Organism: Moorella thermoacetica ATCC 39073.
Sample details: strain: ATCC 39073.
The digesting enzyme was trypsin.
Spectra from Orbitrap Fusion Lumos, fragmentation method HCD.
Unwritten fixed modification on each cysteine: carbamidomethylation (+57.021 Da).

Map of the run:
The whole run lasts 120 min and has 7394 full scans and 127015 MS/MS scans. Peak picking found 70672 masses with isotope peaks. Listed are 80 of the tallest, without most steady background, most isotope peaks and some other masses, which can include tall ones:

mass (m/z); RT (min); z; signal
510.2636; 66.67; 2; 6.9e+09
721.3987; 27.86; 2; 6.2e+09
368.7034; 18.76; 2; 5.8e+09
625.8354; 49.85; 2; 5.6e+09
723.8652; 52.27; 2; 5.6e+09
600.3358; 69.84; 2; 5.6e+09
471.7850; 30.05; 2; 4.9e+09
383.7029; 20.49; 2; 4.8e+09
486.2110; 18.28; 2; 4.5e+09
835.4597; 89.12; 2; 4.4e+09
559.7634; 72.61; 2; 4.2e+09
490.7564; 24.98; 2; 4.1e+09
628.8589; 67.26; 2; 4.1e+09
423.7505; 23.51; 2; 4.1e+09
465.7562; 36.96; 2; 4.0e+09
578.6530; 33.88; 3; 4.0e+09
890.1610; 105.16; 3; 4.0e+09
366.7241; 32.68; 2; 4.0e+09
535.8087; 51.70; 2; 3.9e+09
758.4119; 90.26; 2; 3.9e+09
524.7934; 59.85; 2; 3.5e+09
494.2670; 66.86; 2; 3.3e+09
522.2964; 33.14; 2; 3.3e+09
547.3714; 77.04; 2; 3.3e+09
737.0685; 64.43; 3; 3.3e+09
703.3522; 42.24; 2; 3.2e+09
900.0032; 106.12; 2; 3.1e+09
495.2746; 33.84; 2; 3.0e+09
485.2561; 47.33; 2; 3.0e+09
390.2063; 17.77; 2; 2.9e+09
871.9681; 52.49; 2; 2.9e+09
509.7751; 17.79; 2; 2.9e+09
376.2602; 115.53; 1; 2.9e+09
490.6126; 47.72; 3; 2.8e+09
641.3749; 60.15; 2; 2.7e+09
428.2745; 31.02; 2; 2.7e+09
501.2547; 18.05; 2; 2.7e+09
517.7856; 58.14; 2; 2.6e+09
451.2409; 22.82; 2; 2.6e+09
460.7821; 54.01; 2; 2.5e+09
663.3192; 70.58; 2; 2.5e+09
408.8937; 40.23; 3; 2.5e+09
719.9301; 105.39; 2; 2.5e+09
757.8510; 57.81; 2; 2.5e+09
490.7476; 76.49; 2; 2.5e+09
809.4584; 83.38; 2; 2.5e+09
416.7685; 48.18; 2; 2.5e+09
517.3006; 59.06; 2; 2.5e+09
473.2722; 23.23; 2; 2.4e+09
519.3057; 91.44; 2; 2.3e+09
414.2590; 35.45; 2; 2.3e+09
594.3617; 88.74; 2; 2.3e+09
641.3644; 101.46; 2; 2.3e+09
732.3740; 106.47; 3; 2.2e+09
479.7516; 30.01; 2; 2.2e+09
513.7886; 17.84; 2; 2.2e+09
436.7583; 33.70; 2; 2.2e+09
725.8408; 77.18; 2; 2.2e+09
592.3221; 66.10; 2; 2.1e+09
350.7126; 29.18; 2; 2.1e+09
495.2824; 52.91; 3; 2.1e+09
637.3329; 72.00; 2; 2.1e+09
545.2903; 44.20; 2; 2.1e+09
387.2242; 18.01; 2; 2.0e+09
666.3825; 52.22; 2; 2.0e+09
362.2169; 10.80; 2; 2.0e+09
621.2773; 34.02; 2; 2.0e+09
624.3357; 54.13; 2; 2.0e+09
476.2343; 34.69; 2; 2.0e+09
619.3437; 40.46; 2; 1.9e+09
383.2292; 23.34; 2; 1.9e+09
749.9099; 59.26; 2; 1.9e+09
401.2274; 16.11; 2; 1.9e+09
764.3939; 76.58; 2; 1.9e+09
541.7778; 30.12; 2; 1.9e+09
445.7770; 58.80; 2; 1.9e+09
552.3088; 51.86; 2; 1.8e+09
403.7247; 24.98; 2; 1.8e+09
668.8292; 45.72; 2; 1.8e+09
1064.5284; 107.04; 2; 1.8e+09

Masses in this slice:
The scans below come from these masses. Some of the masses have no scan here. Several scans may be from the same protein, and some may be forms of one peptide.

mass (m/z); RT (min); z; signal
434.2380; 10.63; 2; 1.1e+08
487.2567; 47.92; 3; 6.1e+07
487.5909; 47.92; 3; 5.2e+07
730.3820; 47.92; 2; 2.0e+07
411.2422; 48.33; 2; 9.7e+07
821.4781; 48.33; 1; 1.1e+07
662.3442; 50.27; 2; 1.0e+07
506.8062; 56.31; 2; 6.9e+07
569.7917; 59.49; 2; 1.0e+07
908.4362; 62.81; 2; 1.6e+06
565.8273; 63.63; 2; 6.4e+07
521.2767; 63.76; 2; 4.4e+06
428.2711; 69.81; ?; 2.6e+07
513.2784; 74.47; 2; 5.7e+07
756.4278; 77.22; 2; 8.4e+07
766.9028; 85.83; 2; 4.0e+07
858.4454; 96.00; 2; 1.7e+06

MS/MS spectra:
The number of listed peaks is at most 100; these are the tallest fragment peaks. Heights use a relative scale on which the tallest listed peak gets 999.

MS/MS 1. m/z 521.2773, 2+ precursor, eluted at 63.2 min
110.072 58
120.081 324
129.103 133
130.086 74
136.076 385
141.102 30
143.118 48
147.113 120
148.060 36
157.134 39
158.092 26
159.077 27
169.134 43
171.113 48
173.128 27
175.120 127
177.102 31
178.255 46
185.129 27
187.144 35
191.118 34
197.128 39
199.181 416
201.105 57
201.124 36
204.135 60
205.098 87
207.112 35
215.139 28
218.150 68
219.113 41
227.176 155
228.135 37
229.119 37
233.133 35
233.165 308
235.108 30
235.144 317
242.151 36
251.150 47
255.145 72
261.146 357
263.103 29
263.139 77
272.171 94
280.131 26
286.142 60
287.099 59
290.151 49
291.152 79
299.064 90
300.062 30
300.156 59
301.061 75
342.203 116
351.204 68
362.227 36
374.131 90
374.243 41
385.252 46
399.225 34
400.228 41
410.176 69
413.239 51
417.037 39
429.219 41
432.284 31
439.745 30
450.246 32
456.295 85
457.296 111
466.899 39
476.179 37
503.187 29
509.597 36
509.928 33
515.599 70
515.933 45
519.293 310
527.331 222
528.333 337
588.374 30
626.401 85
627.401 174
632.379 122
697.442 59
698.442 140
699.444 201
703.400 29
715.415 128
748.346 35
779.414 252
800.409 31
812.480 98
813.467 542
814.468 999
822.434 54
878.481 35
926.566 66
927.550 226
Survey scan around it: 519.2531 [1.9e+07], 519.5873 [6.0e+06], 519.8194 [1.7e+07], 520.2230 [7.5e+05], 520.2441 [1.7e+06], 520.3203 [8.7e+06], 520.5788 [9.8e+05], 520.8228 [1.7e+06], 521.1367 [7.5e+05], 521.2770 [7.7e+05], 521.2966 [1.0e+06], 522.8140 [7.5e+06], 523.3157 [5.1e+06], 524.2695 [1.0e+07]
Assignments: {"120.08": "immonium F", "129.10": "y1-H2O", "130.09": "y1-NH3", "136.08": "immonium Y", "147.11": "y1", "204.14": "y2", "235.14": "a2", "263.14": "b2", "351.20": "y3", "410.18": "b3", "429.22": "int(M[+15.9949]LPA)", "439.75": "y8 2+", "519.29": "y5", "632.38": "y6", "715.42": "y7-CH4SO", "779.41": "y7", "878.48": "y8"}
Putative peptide: YVM[+15.9949]LPAFGK (confident, 99%)
Protein: Indolepyruvate oxidoreductase subunit IorA (Moth_2277, Q2RG75)
Probably mixed in: ILDAVAALPR/2 at m/z 519.82, with y1 175.12, b2 227.18, y2 272.17, b3 342.20, b4 413.24, y4 456.30, y5 527.33, y6 626.40, y7 697.44

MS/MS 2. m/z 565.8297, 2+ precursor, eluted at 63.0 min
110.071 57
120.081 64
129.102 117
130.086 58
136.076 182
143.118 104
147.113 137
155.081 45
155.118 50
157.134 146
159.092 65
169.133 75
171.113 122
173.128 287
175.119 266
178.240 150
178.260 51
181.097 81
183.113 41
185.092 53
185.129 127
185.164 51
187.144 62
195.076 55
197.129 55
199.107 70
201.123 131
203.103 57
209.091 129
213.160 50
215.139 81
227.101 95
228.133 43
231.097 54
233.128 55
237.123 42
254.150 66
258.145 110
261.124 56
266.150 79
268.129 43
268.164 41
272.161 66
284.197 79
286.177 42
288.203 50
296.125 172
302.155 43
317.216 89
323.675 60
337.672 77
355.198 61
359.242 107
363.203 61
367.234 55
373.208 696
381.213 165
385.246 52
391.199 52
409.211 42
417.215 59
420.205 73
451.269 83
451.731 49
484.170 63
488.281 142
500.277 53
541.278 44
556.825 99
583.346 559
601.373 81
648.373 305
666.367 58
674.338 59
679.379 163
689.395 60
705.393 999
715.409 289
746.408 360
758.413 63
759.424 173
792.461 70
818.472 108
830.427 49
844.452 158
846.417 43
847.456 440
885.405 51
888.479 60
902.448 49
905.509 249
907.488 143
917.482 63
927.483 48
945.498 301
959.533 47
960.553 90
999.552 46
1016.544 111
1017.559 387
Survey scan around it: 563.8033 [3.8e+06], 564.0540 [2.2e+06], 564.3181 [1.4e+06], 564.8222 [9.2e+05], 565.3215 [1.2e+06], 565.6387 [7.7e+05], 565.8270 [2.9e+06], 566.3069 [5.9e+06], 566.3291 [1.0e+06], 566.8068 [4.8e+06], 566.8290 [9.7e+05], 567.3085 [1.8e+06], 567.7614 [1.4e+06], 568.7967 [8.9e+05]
Assignments: {"129.10": "y1-H2O", "130.09": "y1-NH3", "136.08": "immonium Y", "143.12": "a2", "147.11": "y1", "171.11": "b2", "254.15": "int(GLT-H2O)", "258.15": "y2-H2O", "272.16": "int(GLT)", "284.20": "b3", "355.20": "y3-H2O", "367.23": "b4-H2O", "373.21": "y3", "385.25": "b4", "500.28": "y9-H2O 2+", "556.83": "parent-H2O 2+", "583.35": "y5", "746.41": "y6", "830.43": "y7-NH3", "847.46": "y7", "999.55": "y9-H2O", "1017.56": "y9"}
Putative peptide: LGLTYPLPEK (confident, 99%)
Protein: Indolepyruvate oxidoreductase subunit IorA (Moth_2277, Q2RG75)
Probably mixed in: EPSLGPSFGIK/2 at m/z 566.31, with b2 227.10, y3 317.22, y6 648.37, y7 705.39, y8 818.47, y9 905.51

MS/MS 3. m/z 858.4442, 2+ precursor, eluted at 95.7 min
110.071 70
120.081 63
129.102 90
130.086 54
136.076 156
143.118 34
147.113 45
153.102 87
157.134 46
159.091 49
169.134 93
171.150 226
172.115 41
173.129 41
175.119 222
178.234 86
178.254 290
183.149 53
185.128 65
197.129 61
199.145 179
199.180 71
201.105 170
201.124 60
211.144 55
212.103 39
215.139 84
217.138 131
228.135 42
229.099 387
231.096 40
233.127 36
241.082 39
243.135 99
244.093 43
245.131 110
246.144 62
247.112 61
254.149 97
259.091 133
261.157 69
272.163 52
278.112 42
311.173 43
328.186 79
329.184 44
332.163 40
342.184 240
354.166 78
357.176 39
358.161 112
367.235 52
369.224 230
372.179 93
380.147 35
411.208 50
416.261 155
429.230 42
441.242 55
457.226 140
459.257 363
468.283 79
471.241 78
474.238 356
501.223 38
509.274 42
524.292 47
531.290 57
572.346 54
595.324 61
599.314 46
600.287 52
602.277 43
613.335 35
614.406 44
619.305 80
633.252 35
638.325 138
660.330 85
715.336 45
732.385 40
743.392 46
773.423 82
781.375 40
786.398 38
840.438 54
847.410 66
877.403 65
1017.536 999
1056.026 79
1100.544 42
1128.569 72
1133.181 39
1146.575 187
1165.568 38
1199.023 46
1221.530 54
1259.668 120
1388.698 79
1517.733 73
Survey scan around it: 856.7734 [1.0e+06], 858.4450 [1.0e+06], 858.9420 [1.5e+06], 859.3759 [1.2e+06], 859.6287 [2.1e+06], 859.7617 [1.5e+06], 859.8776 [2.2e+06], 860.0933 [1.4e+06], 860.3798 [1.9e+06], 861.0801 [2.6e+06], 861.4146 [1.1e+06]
Assignments: {"120.08": "immonium F", "171.15": "a2", "175.12": "y1", "199.15": "b2", "328.19": "b3", "354.17": "int(EEL-H2O)", "357.18": "int(DQI)", "358.16": "int(VEE)", "372.18": "int(EEL)", "416.26": "y3", "457.23": "b4", "471.24": "int(VEEL)", "501.22": "int(EELE)", "509.27": "y8 2+", "531.29": "y4", "660.33": "y5", "773.42": "y6", "1017.54": "y8", "1128.57": "y9-H2O", "1146.58": "y9", "1259.67": "y10", "1388.70": "y11", "1517.73": "y12"}
Putative peptide: VVEELEPFLEDQIR (confident, 99%)
Protein: Indolepyruvate oxidoreductase subunit IorA (Moth_2277, Q2RG75)

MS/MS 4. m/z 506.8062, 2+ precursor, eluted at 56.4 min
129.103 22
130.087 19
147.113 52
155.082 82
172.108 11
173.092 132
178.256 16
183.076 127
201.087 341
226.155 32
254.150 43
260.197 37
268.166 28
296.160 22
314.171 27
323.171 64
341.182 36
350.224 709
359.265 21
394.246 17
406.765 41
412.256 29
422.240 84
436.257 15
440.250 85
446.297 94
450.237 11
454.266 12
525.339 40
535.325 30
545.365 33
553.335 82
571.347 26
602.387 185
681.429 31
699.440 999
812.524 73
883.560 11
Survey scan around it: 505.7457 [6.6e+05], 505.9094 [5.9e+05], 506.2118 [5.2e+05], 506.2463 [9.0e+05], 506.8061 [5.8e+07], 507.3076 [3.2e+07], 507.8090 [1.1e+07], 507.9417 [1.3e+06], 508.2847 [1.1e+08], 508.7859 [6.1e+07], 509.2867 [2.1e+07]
Assignments: {"129.10": "y1-H2O", "130.09": "y1-NH3", "147.11": "y1", "155.08": "int(PG)", "173.09": "a2", "183.08": "b2-H2O", "201.09": "b2", "254.15": "int(PGV)", "260.20": "y2", "268.17": "int(LPG)", "296.16": "b3-H2O", "314.17": "b3", "341.18": "int(PGVS)", "350.22": "y7 2+", "359.27": "y3", "406.77": "y8 2+", "440.25": "int(PGVSV)", "446.30": "y4", "450.24": "b5-H2O", "545.37": "y5", "553.34": "int(PGVSVL)", "602.39": "y6", "681.43": "y7-H2O", "699.44": "y7", "812.52": "y8", "883.56": "y9"}
Putative peptide: EALPGVSVLK (confident, 99%)
Protein: Indolepyruvate oxidoreductase subunit IorA (Moth_2277, Q2RG75)

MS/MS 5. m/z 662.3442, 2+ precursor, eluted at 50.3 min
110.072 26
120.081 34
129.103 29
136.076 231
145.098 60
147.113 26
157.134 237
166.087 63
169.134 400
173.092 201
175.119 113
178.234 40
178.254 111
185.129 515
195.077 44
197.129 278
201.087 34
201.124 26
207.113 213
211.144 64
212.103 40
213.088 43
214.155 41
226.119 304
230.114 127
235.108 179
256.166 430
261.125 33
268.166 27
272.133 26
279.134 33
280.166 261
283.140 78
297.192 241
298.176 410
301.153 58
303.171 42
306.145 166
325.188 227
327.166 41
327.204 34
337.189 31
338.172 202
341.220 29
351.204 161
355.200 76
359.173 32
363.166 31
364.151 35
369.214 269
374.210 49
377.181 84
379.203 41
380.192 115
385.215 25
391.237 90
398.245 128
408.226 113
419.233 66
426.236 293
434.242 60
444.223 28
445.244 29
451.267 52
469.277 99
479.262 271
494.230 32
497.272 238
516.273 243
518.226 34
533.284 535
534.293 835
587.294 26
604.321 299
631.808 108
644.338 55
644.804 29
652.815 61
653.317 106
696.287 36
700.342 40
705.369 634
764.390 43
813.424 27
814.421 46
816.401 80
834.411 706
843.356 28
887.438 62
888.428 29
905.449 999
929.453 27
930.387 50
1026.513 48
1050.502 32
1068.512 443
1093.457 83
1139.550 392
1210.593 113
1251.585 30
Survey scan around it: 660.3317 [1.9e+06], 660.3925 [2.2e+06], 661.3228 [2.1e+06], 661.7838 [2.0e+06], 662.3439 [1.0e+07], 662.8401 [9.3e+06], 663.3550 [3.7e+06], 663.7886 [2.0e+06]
Assignments: {"120.08": "immonium F", "136.08": "immonium Y", "145.10": "int(TA-CO)", "157.13": "a2", "173.09": "int(TA)", "175.12": "y1", "185.13": "b2", "201.09": "int(AE)", "207.11": "int(AY-CO)", "235.11": "int(AY)", "256.17": "b3", "272.13": "y2-NH3", "306.15": "int(AAY)", "359.17": "int(PFN)", "364.15": "int(YAE)", "377.18": "int(AAYA)", "391.24": "a4", "419.23": "b4", "444.22": "y8-H2O 2+", "533.28": "y4", "587.29": "y5-NH3", "604.32": "y5", "705.37": "y6", "816.40": "y7-H2O", "834.41": "y7", "887.44": "y8-H2O", "888.43": "y8-NH3", "905.45": "y8", "1050.50": "y9-H2O", "1068.51": "y9", "1139.55": "y10", "1210.59": "y11"}
Putative peptide: LAAYAETAPFNR (probable, 90%)
Protein: Indolepyruvate oxidoreductase subunit IorA (Moth_2277, Q2RG75)
Probably mixed in: TQYSFSDDMTK/2 at m/z 661.78, with y1 147.11, b2 230.11, y3 379.20, y4 494.23, y6 696.29, y7 843.36, y8 930.39, y9 1093.46

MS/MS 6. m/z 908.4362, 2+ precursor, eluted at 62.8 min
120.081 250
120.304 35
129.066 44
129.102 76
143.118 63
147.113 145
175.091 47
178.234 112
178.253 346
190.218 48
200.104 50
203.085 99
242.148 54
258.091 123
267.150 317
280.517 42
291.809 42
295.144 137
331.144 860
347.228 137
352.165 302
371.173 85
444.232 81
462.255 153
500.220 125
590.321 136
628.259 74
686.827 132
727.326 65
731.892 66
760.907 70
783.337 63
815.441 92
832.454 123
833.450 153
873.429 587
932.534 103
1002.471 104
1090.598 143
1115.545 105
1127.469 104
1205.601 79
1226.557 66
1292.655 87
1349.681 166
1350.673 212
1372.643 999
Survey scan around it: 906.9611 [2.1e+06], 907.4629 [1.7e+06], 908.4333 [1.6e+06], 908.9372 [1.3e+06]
Assignments: {"129.10": "y1-H2O", "147.11": "y1", "175.09": "a2", "200.10": "int(AQ)", "203.09": "b2", "258.09": "int(PC)", "331.14": "b3", "371.17": "int(IPC)", "444.23": "b4", "500.22": "int(PCLE)", "590.32": "y5", "628.26": "int(PADSQE)", "686.83": "y12 2+", "873.43": "y8", "1002.47": "y9", "1115.55": "y10", "1226.56": "b11", "1372.64": "y12"}
Putative peptide: MAQIPCLEPADSQEVK (confident, 99%)
Protein: Indolepyruvate oxidoreductase subunit IorA (Moth_2277, Q2RG75)

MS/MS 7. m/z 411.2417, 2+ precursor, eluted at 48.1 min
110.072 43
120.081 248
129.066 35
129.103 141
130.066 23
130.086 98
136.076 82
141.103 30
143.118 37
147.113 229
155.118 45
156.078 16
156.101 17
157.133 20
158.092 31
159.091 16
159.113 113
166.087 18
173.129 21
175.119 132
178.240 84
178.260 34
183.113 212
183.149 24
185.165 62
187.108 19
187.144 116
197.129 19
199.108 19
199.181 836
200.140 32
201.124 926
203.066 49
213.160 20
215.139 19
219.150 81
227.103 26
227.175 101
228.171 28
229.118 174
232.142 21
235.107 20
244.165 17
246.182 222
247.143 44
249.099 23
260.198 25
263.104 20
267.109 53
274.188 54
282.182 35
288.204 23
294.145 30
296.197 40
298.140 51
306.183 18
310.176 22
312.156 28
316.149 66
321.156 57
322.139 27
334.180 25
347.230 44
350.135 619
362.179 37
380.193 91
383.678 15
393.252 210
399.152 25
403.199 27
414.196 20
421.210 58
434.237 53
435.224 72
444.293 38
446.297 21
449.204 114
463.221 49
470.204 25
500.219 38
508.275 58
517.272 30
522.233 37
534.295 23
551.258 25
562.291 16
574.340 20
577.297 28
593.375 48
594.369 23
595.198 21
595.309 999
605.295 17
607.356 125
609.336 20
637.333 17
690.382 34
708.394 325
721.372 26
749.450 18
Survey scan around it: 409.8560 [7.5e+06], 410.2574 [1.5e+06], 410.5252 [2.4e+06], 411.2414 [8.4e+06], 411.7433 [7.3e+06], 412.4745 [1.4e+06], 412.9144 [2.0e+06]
Assignments: {"120.08": "immonium F", "129.10": "y1-H2O", "130.09": "y1-NH3", "147.11": "y1", "199.18": "a2", "227.18": "b2", "228.17": "y2-H2O", "246.18": "y2", "296.20": "b3-H2O", "298.14": "int(ISD-H2O)", "316.15": "int(ISD)", "350.14": "int(SDF)", "393.25": "y3", "449.20": "int(SDFV)", "463.22": "int(ISDF)", "508.28": "y4", "577.30": "y5-H2O", "595.31": "y5", "690.38": "y6-H2O", "708.39": "y6"}
Putative peptide: LISDFVK (confident, 98%)
Protein: Indolepyruvate oxidoreductase subunit IorA (Moth_2277, Q2RG75)

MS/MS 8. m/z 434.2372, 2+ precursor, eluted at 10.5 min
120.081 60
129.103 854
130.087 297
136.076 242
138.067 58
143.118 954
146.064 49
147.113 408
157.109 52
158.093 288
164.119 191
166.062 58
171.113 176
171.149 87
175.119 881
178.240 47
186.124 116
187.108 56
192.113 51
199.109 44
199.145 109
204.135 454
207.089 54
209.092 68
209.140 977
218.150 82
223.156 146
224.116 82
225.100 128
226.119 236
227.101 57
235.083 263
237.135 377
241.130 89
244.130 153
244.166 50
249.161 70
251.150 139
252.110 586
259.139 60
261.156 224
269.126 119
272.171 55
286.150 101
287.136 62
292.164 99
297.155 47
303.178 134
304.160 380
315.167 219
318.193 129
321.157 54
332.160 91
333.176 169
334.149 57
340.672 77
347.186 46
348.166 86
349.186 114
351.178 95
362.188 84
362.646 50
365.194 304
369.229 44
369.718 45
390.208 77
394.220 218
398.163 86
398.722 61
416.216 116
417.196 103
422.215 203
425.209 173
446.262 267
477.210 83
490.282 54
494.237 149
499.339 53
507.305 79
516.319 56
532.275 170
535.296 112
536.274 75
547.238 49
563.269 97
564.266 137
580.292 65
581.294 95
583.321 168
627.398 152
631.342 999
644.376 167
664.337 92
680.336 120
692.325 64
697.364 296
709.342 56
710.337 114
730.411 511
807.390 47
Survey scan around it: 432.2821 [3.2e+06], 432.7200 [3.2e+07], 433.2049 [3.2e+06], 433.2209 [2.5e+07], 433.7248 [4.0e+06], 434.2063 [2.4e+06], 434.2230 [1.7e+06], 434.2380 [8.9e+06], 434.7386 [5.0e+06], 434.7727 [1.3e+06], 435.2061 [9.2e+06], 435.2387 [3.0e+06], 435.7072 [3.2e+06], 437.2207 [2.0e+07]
Assignments: {"157.11": "y1-H2O", "158.09": "y1-NH3", "175.12": "y1", "209.14": "a2", "237.14": "b2", "286.15": "y2-H2O", "287.14": "y2-NH3", "304.16": "y2", "318.19": "b3-H2O", "347.19": "b6 2+", "532.28": "y4", "631.34": "y5", "730.41": "y6"}
Putative peptide: HVVVEER (confident, 99%)
Protein: Indolepyruvate oxidoreductase subunit IorA (Moth_2277, Q2RG75)

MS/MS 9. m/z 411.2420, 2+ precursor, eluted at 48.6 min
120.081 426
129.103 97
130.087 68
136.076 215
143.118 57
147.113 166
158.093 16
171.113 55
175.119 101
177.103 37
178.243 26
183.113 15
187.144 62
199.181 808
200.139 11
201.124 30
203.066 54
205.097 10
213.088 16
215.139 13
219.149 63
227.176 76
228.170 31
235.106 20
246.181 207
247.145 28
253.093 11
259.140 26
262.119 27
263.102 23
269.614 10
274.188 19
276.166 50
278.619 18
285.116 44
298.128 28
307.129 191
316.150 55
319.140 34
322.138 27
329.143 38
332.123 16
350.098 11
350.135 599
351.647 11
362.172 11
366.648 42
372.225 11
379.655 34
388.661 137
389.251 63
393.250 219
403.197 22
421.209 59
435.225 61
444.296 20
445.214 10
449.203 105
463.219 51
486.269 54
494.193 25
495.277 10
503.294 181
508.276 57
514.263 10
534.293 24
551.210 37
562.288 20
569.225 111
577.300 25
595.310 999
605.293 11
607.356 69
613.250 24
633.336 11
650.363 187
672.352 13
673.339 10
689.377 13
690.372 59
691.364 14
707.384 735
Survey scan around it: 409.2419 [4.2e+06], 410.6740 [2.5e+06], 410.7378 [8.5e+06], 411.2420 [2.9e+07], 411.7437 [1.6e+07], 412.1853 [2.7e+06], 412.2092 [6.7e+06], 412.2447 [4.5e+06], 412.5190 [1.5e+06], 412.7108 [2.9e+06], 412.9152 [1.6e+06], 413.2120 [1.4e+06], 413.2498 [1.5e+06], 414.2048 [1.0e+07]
Same precursor as scan 7 and at about the same time. Shared peaks include that scan's b2, y1, y2, y3, y4 and y5.
Assignments: {"120.08": "immonium F", "129.10": "y1-H2O", "130.09": "y1-NH3", "147.11": "y1", "183.11": "int(IS-H2O)", "199.18": "a2", "201.12": "int(IS)", "203.07": "int(SD)", "219.15": "int(FV-CO)", "227.18": "b2", "228.17": "y2-H2O", "235.11": "int(DF-CO)", "246.18": "y2", "247.15": "int(FV)", "263.10": "int(DF)", "316.15": "int(ISD)", "332.12": "int(SDF-H2O)", "350.14": "int(SDF)", "362.17": "int(DFV)", "393.25": "y3", "449.20": "int(SDFV)", "463.22": "int(ISDF)", "508.28": "y4", "577.30": "y5-H2O", "595.31": "y5", "691.36": "y6-NH3"}
Putative peptide: LISDFVK (probable, 85%) / something unlisted (unlikely, 15%)
Protein: Indolepyruvate oxidoreductase subunit IorA (Moth_2277, Q2RG75)
Probably mixed in: IGFNLTR/2 at m/z 410.74, with b2 171.11, y1 175.12, y2 276.17, y3 389.25, y4 503.29, y5 650.36, y6 707.38

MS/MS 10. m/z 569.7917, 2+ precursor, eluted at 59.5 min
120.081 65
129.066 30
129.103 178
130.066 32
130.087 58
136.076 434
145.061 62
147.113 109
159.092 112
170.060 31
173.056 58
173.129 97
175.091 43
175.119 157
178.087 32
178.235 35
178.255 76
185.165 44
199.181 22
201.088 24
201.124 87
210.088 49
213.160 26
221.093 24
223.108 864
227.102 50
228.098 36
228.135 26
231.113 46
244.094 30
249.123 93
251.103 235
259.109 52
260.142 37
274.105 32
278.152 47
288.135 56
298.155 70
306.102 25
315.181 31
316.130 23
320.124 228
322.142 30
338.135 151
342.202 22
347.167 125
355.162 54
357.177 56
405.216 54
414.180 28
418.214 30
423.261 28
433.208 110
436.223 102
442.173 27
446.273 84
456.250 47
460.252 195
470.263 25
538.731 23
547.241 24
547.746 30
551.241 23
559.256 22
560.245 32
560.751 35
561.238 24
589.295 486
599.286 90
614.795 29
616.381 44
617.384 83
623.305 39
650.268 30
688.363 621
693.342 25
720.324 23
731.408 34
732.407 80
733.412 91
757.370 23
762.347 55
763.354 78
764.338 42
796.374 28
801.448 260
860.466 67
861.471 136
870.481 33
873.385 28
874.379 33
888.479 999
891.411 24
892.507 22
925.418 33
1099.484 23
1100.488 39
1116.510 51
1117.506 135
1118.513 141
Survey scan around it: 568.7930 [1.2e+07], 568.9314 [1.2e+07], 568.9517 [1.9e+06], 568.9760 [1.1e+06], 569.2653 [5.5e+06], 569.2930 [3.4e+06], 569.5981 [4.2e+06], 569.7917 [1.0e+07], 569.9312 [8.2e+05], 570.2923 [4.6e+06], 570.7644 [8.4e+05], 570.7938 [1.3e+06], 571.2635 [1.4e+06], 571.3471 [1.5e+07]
Assignments: {"136.08": "immonium Y", "145.06": "int(GD-CO)", "173.06": "int(GD)", "173.13": "int(SL-CO)", "175.12": "y1", "185.17": "int(LV-CO)", "201.12": "int(SL)", "213.16": "int(LV)", "223.11": "a2", "251.10": "b2", "320.12": "b3-H2O", "338.14": "b3", "342.20": "int(LVE)", "347.17": "y3", "433.21": "b4-H2O", "460.25": "y4", "589.30": "y5", "688.36": "y6", "801.45": "y7", "888.48": "y8"}
Putative peptide: SYSLVELGDR (confident, 99%)
Protein: Indolepyruvate oxidoreductase subunit IorA (Moth_2277, Q2RG75)

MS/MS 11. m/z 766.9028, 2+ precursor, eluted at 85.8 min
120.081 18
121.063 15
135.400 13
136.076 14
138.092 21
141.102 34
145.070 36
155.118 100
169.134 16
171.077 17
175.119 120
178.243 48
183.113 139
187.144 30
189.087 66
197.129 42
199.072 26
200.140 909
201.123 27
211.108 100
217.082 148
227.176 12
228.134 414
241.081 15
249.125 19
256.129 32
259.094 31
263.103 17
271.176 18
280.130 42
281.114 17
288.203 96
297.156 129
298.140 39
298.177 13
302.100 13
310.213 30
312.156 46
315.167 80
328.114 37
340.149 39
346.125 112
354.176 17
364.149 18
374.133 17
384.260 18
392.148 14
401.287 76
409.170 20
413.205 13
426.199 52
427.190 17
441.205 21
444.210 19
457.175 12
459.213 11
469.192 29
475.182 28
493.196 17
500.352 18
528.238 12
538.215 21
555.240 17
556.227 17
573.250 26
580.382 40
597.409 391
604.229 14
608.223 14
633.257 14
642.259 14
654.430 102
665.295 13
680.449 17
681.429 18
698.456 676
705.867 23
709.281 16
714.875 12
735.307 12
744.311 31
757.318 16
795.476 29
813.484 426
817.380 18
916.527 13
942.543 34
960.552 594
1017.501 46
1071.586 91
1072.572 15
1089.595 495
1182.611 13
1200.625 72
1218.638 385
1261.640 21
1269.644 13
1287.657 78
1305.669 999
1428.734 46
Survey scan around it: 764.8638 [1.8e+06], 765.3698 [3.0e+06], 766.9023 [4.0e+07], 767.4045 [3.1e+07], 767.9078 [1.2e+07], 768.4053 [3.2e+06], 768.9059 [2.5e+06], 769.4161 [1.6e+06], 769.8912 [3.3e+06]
Assignments: {"120.08": "immonium F", "169.13": "int(PV-CO)", "175.12": "y1", "183.11": "int(LS-H2O)", "189.09": "int(SE-CO)", "197.13": "int(PV)", "199.07": "int(SE-H2O)", "200.14": "a2", "201.12": "int(LS)", "211.11": "b2-NH3", "217.08": "int(SE)", "227.18": "int(IL)", "228.13": "b2", "241.08": "int(EE-H2O)", "259.09": "int(EE)", "263.10": "int(FD)", "271.18": "y2-NH3", "288.20": "y2", "297.16": "b3-H2O", "298.14": "b3-NH3", "298.18": "int(TPV)", "310.21": "int(PVI)", "315.17": "b3", "328.11": "int(SEE-H2O)", "346.13": "int(SEE)", "364.15": "int(FDT)", "374.13": "int(EFD-H2O)", "384.26": "y3-NH3", "392.15": "int(EFD)", "401.29": "y3", "413.21": "int(DTPV)", "426.20": "b4-H2O", "444.21": "b4", "493.20": "int(SEEF)", "500.35": "y4", "555.24": "b5-H2O", "556.23": "b5-NH3", "573.25": "b5", "580.38": "y5-NH3", "597.41": "y5", "680.45": "y6-H2O", "681.43": "y6-NH3", "698.46": "y6", "795.48": "y7-H2O", "813.48": "y7", "942.54": "y8-H2O", "960.55": "y8", "1071.59": "y9-H2O", "1072.57": "y9-NH3", "1089.60": "y9", "1200.63": "y10-H2O", "1218.64": "y10", "1287.66": "y11-H2O", "1305.67": "y11"}
Putative peptide: NLSEEFDTPVILR (confident, 99%)
Protein: Indolepyruvate oxidoreductase subunit IorA (Moth_2277, Q2RG75)

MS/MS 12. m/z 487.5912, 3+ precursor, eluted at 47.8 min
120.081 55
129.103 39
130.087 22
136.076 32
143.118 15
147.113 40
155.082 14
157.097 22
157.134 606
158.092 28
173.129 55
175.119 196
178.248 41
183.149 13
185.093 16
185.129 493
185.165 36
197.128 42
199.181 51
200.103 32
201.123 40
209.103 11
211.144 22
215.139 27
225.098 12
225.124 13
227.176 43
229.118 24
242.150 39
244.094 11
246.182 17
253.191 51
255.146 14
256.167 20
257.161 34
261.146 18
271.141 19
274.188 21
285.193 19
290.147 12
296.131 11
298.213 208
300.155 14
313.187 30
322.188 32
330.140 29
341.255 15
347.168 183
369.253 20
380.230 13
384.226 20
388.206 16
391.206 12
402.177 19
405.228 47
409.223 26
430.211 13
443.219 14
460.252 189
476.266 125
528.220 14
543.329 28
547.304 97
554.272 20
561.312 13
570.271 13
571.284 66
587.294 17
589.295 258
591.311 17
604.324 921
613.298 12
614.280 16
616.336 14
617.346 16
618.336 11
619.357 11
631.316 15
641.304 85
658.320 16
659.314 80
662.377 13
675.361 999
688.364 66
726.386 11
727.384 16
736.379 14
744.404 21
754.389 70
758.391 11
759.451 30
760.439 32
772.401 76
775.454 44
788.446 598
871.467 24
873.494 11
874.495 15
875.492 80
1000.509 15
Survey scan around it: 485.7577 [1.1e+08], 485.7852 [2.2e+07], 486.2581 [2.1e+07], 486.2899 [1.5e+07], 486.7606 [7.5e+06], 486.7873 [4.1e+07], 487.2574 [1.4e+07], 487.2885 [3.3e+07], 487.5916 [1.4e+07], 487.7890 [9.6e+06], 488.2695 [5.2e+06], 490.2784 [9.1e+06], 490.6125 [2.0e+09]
Assignments: {"136.08": "immonium Y", "157.13": "a2", "158.09": "y1-NH3", "175.12": "y1", "185.13": "b2", "290.15": "y2", "300.16": "int(ELG)", "322.19": "b3", "330.14": "y3-NH3", "347.17": "y3", "391.21": "b4-H2O", "409.22": "b4", "460.25": "y4", "554.27": "b5-H2O", "571.28": "y5-H2O", "589.30": "y5", "631.32": "a6", "641.30": "b6-H2O", "659.31": "b6", "688.36": "y6", "744.40": "a7", "754.39": "b7-H2O", "772.40": "b7", "871.47": "b8", "1000.51": "b9"}
Putative peptide: IAHSYSLVELGDR as its M+1 isotope (confident, 99%)
Protein: Indolepyruvate oxidoreductase subunit IorA (Moth_2277, Q2RG75)

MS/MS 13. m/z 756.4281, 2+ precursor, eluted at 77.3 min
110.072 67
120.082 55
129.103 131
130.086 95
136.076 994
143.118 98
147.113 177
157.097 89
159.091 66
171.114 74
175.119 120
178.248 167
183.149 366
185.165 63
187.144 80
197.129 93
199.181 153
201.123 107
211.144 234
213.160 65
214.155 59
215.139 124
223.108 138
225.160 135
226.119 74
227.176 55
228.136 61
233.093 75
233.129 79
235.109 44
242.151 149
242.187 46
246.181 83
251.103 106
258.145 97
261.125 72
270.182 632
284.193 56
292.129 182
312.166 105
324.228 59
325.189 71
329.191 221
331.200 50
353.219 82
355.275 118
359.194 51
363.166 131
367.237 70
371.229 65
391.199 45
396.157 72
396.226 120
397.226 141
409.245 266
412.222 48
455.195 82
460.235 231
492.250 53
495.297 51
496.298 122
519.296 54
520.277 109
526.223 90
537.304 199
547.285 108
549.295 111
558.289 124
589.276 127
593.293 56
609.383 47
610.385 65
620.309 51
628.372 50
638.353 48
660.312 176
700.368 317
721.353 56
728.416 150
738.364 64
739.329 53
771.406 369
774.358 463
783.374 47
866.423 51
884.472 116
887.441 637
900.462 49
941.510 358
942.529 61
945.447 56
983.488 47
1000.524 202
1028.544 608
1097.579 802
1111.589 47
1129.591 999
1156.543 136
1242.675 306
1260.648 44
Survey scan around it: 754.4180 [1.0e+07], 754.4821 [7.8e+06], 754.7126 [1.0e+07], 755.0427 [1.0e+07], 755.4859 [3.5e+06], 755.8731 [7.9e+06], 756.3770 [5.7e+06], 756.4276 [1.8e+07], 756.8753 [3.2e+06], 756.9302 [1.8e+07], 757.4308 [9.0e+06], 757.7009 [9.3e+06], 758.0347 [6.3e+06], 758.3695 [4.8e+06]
Assignments: {"129.10": "a2", "130.09": "y1-NH3", "136.08": "immonium Y", "147.11": "y1", "157.10": "b2", "242.15": "int(GIA)", "242.19": "a3", "246.18": "y2", "258.15": "int(SGI)", "270.18": "b3", "359.19": "int(ITSG)", "363.17": "int(AYQ)", "391.20": "int(QYV)", "409.25": "y3", "455.20": "int(YQY)", "519.30": "y4-H2O", "520.28": "y4-NH3", "537.30": "y4", "628.37": "b7", "700.37": "y5", "771.41": "y6", "941.51": "y8", "1028.54": "y9", "1111.59": "y10-H2O", "1129.59": "y10", "1242.68": "y11"}
Putative peptide: VGIITSGIAYQYVK (confident, 99%)
Protein: Indolepyruvate oxidoreductase subunit IorA (Moth_2277, Q2RG75)
Probably mixed in: YSYPILNAEMPGR/2 at m/z 755.87, with y1 175.12, b2 251.10, y3 329.19, y4 460.24, y5 589.28, y6 660.31, y7 774.36, y8 887.44, y9 1000.52, y10 1097.58, y11 1260.65

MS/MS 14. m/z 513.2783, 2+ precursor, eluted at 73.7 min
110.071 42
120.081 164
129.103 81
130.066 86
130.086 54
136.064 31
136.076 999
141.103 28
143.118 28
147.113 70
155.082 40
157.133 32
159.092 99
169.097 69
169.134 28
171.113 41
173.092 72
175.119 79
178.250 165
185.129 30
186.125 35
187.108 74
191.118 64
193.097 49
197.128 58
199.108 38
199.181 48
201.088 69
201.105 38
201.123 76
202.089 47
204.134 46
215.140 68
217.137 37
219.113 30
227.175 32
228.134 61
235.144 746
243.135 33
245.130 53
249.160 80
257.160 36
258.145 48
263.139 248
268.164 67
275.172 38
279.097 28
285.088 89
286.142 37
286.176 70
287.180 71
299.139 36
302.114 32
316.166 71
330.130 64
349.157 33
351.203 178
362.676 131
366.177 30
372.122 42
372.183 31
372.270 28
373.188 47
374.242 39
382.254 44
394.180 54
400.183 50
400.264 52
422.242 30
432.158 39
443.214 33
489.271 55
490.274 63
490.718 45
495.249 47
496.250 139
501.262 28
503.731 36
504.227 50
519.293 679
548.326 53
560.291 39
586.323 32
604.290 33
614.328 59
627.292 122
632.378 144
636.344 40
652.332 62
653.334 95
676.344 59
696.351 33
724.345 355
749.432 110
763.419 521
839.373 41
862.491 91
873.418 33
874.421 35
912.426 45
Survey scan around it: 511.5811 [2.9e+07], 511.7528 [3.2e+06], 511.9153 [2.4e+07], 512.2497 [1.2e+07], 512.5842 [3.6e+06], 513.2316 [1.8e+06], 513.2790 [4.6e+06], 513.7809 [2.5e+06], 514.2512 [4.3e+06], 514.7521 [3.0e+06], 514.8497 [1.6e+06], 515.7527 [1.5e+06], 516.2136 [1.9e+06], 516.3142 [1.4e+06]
Relative to scan 1, this peptide measures about 16.00 Da lighter. Shared peaks include scan 1's b2, y1, y2, y3, y5 and y6. Moved by the same mass: scan 1's b3 to 394.18, y7 to 763.42, y8 to 862.49.
Assignments: {"120.08": "immonium F", "129.10": "y1-H2O", "130.09": "y1-NH3", "136.08": "immonium Y", "141.10": "int(PA-CO)", "147.11": "y1", "169.10": "int(PA)", "186.13": "y2-H2O", "187.11": "y2-NH3", "191.12": "int(AF-CO)", "204.13": "y2", "219.11": "int(AF)", "235.14": "a2", "245.13": "b2-H2O", "263.14": "b2", "316.17": "int(PAF)", "351.20": "y3", "373.19": "int(PAFG)", "394.18": "b3", "422.24": "y4", "519.29": "y5", "632.38": "y6", "763.42": "y7", "862.49": "y8"}
Putative peptide: YVMLPAFGK (confident, 99%)
Protein: Indolepyruvate oxidoreductase subunit IorA (Moth_2277, Q2RG75)

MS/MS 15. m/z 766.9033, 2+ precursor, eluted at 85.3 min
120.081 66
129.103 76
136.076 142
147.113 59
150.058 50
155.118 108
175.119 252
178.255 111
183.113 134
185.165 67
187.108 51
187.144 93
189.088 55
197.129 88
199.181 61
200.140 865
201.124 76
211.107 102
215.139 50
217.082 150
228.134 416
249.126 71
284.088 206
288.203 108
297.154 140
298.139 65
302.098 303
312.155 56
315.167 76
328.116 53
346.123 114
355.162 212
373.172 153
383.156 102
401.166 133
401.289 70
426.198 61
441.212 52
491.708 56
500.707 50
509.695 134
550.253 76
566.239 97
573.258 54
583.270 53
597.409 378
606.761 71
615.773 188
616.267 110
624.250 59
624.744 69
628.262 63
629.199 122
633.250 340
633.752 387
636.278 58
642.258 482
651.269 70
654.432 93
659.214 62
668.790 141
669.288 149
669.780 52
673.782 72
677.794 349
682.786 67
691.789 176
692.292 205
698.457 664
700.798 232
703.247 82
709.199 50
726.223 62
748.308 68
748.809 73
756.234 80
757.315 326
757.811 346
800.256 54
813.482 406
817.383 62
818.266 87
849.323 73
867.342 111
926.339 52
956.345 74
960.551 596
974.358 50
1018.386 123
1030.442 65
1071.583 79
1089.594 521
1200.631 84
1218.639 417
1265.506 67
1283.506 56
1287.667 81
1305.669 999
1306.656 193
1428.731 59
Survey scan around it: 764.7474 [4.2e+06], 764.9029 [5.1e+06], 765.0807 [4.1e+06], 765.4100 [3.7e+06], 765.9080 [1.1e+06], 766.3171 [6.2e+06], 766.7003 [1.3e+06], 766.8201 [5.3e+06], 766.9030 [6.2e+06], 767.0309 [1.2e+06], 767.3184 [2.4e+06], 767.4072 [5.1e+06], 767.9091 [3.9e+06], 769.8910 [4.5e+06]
The same precursor as scan 11 and at about the same time. The peaks in common include scan 11's y3, y5, y6, y7, y8, y9, y10 and y11.
Assignments: {"120.08": "immonium F", "175.12": "y1", "183.11": "int(LS-H2O)", "189.09": "int(SE-CO)", "197.13": "int(PV)", "200.14": "a2", "201.12": "int(LS)", "211.11": "b2-NH3", "217.08": "int(SE)", "228.13": "b2", "288.20": "y2", "297.15": "b3-H2O", "298.14": "b3-NH3", "315.17": "b3", "328.12": "int(SEE-H2O)", "346.12": "int(SEE)", "401.29": "y3", "426.20": "b4-H2O", "597.41": "y5", "698.46": "y6", "813.48": "y7", "960.55": "y8", "1071.58": "y9-H2O", "1089.59": "y9", "1200.63": "y10-H2O", "1218.64": "y10", "1287.67": "y11-H2O", "1305.67": "y11"}
Putative peptide: NLSEEFDTPVILR (confident, 99%)
Protein: Indolepyruvate oxidoreductase subunit IorA (Moth_2277, Q2RG75)

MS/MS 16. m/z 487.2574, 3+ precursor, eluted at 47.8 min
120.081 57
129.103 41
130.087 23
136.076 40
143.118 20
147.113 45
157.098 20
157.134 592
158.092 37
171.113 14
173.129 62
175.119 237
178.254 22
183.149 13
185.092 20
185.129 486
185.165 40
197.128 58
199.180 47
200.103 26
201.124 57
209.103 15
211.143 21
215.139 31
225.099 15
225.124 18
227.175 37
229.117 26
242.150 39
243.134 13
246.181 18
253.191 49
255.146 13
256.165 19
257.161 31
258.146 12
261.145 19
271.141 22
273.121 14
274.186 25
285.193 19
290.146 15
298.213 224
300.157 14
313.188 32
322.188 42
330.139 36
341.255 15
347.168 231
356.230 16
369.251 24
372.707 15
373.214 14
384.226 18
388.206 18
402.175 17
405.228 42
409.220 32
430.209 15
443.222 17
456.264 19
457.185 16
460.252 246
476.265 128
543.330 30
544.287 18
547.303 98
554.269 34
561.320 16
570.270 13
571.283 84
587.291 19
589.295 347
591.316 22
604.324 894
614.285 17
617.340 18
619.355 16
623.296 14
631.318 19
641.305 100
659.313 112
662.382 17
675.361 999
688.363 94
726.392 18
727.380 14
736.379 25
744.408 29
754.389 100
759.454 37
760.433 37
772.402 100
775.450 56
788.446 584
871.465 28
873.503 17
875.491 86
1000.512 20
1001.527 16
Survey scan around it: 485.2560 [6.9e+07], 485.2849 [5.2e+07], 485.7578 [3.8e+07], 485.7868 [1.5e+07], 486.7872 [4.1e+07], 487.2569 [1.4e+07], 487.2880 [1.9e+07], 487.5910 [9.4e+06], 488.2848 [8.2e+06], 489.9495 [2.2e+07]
Against scan 10, the neutral mass is about 321.18 Da heavier. Shared peaks include that scan's y1, y3, y4, y5 and y6. Moved by the same mass: that scan's b3 to 659.31 (b6 here).
Assignments: {"136.08": "immonium Y", "157.13": "a2", "158.09": "y1-NH3", "175.12": "y1", "185.13": "b2", "273.12": "y2-NH3", "290.15": "y2", "300.16": "int(ELG)", "322.19": "b3", "330.14": "y3-NH3", "347.17": "y3", "409.22": "b4", "443.22": "y4-NH3", "460.25": "y4", "554.27": "b5-H2O", "571.28": "y5-H2O", "589.30": "y5", "631.32": "a6", "641.31": "b6-H2O", "659.31": "b6", "688.36": "y6", "744.41": "a7", "754.39": "b7-H2O", "772.40": "b7", "871.47": "b8", "1000.51": "b9"}
Putative peptide: IAHSYSLVELGDR (confident, 99%)
Protein: Indolepyruvate oxidoreductase subunit IorA (Moth_2277, Q2RG75)
Probably mixed in: ALLAGAAMVR/2 at m/z 486.79, with y2 274.19, b3 298.21, b4 369.25, y3 405.23, y4 476.27, y5 547.30, y6 604.32, y7 675.36, y8 788.45

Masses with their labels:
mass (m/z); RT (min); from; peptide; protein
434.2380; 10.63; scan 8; HVVVEER; Indolepyruvate oxidoreductase subunit IorA (Q2RG75)
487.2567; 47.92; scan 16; IAHSYSLVELGDR; Indolepyruvate oxidoreductase subunit IorA (Q2RG75)
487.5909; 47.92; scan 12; IAHSYSLVELGDR as its M+1 isotope; Indolepyruvate oxidoreductase subunit IorA (Q2RG75)
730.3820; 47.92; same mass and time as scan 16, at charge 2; IAHSYSLVELGDR; Indolepyruvate oxidoreductase subunit IorA (Q2RG75)
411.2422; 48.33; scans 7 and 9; LISDFVK; Indolepyruvate oxidoreductase subunit IorA (Q2RG75)
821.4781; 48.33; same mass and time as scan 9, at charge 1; LISDFVK; Indolepyruvate oxidoreductase subunit IorA (Q2RG75)
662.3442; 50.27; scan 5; LAAYAETAPFNR; Indolepyruvate oxidoreductase subunit IorA (Q2RG75)
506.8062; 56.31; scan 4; EALPGVSVLK; Indolepyruvate oxidoreductase subunit IorA (Q2RG75)
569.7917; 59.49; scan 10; SYSLVELGDR; Indolepyruvate oxidoreductase subunit IorA (Q2RG75)
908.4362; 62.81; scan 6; MAQIPCLEPADSQEVK; Indolepyruvate oxidoreductase subunit IorA (Q2RG75)
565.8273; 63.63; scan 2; LGLTYPLPEK; Indolepyruvate oxidoreductase subunit IorA (Q2RG75)
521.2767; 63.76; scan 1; YVM[+15.9949]LPAFGK; Indolepyruvate oxidoreductase subunit IorA (Q2RG75)
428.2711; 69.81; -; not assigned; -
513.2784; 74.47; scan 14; YVMLPAFGK; Indolepyruvate oxidoreductase subunit IorA (Q2RG75)
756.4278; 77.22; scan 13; VGIITSGIAYQYVK; Indolepyruvate oxidoreductase subunit IorA (Q2RG75)
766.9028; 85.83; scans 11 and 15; NLSEEFDTPVILR; Indolepyruvate oxidoreductase subunit IorA (Q2RG75)
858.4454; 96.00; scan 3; VVEELEPFLEDQIR; Indolepyruvate oxidoreductase subunit IorA (Q2RG75)

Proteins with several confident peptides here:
- Scans 1, 2, 3, 4, 5, 6, 7, 8, 9, 10, 11, 12, 13, 14, 15 and 16: 12 peptides of Indolepyruvate oxidoreductase subunit IorA (Moth_2277, Q2RG75). These scans cover residues 137-152, 160-172, 177-189, 204-212, 215-221, 225-236, 244-284 and 291-304 of its 631 residues.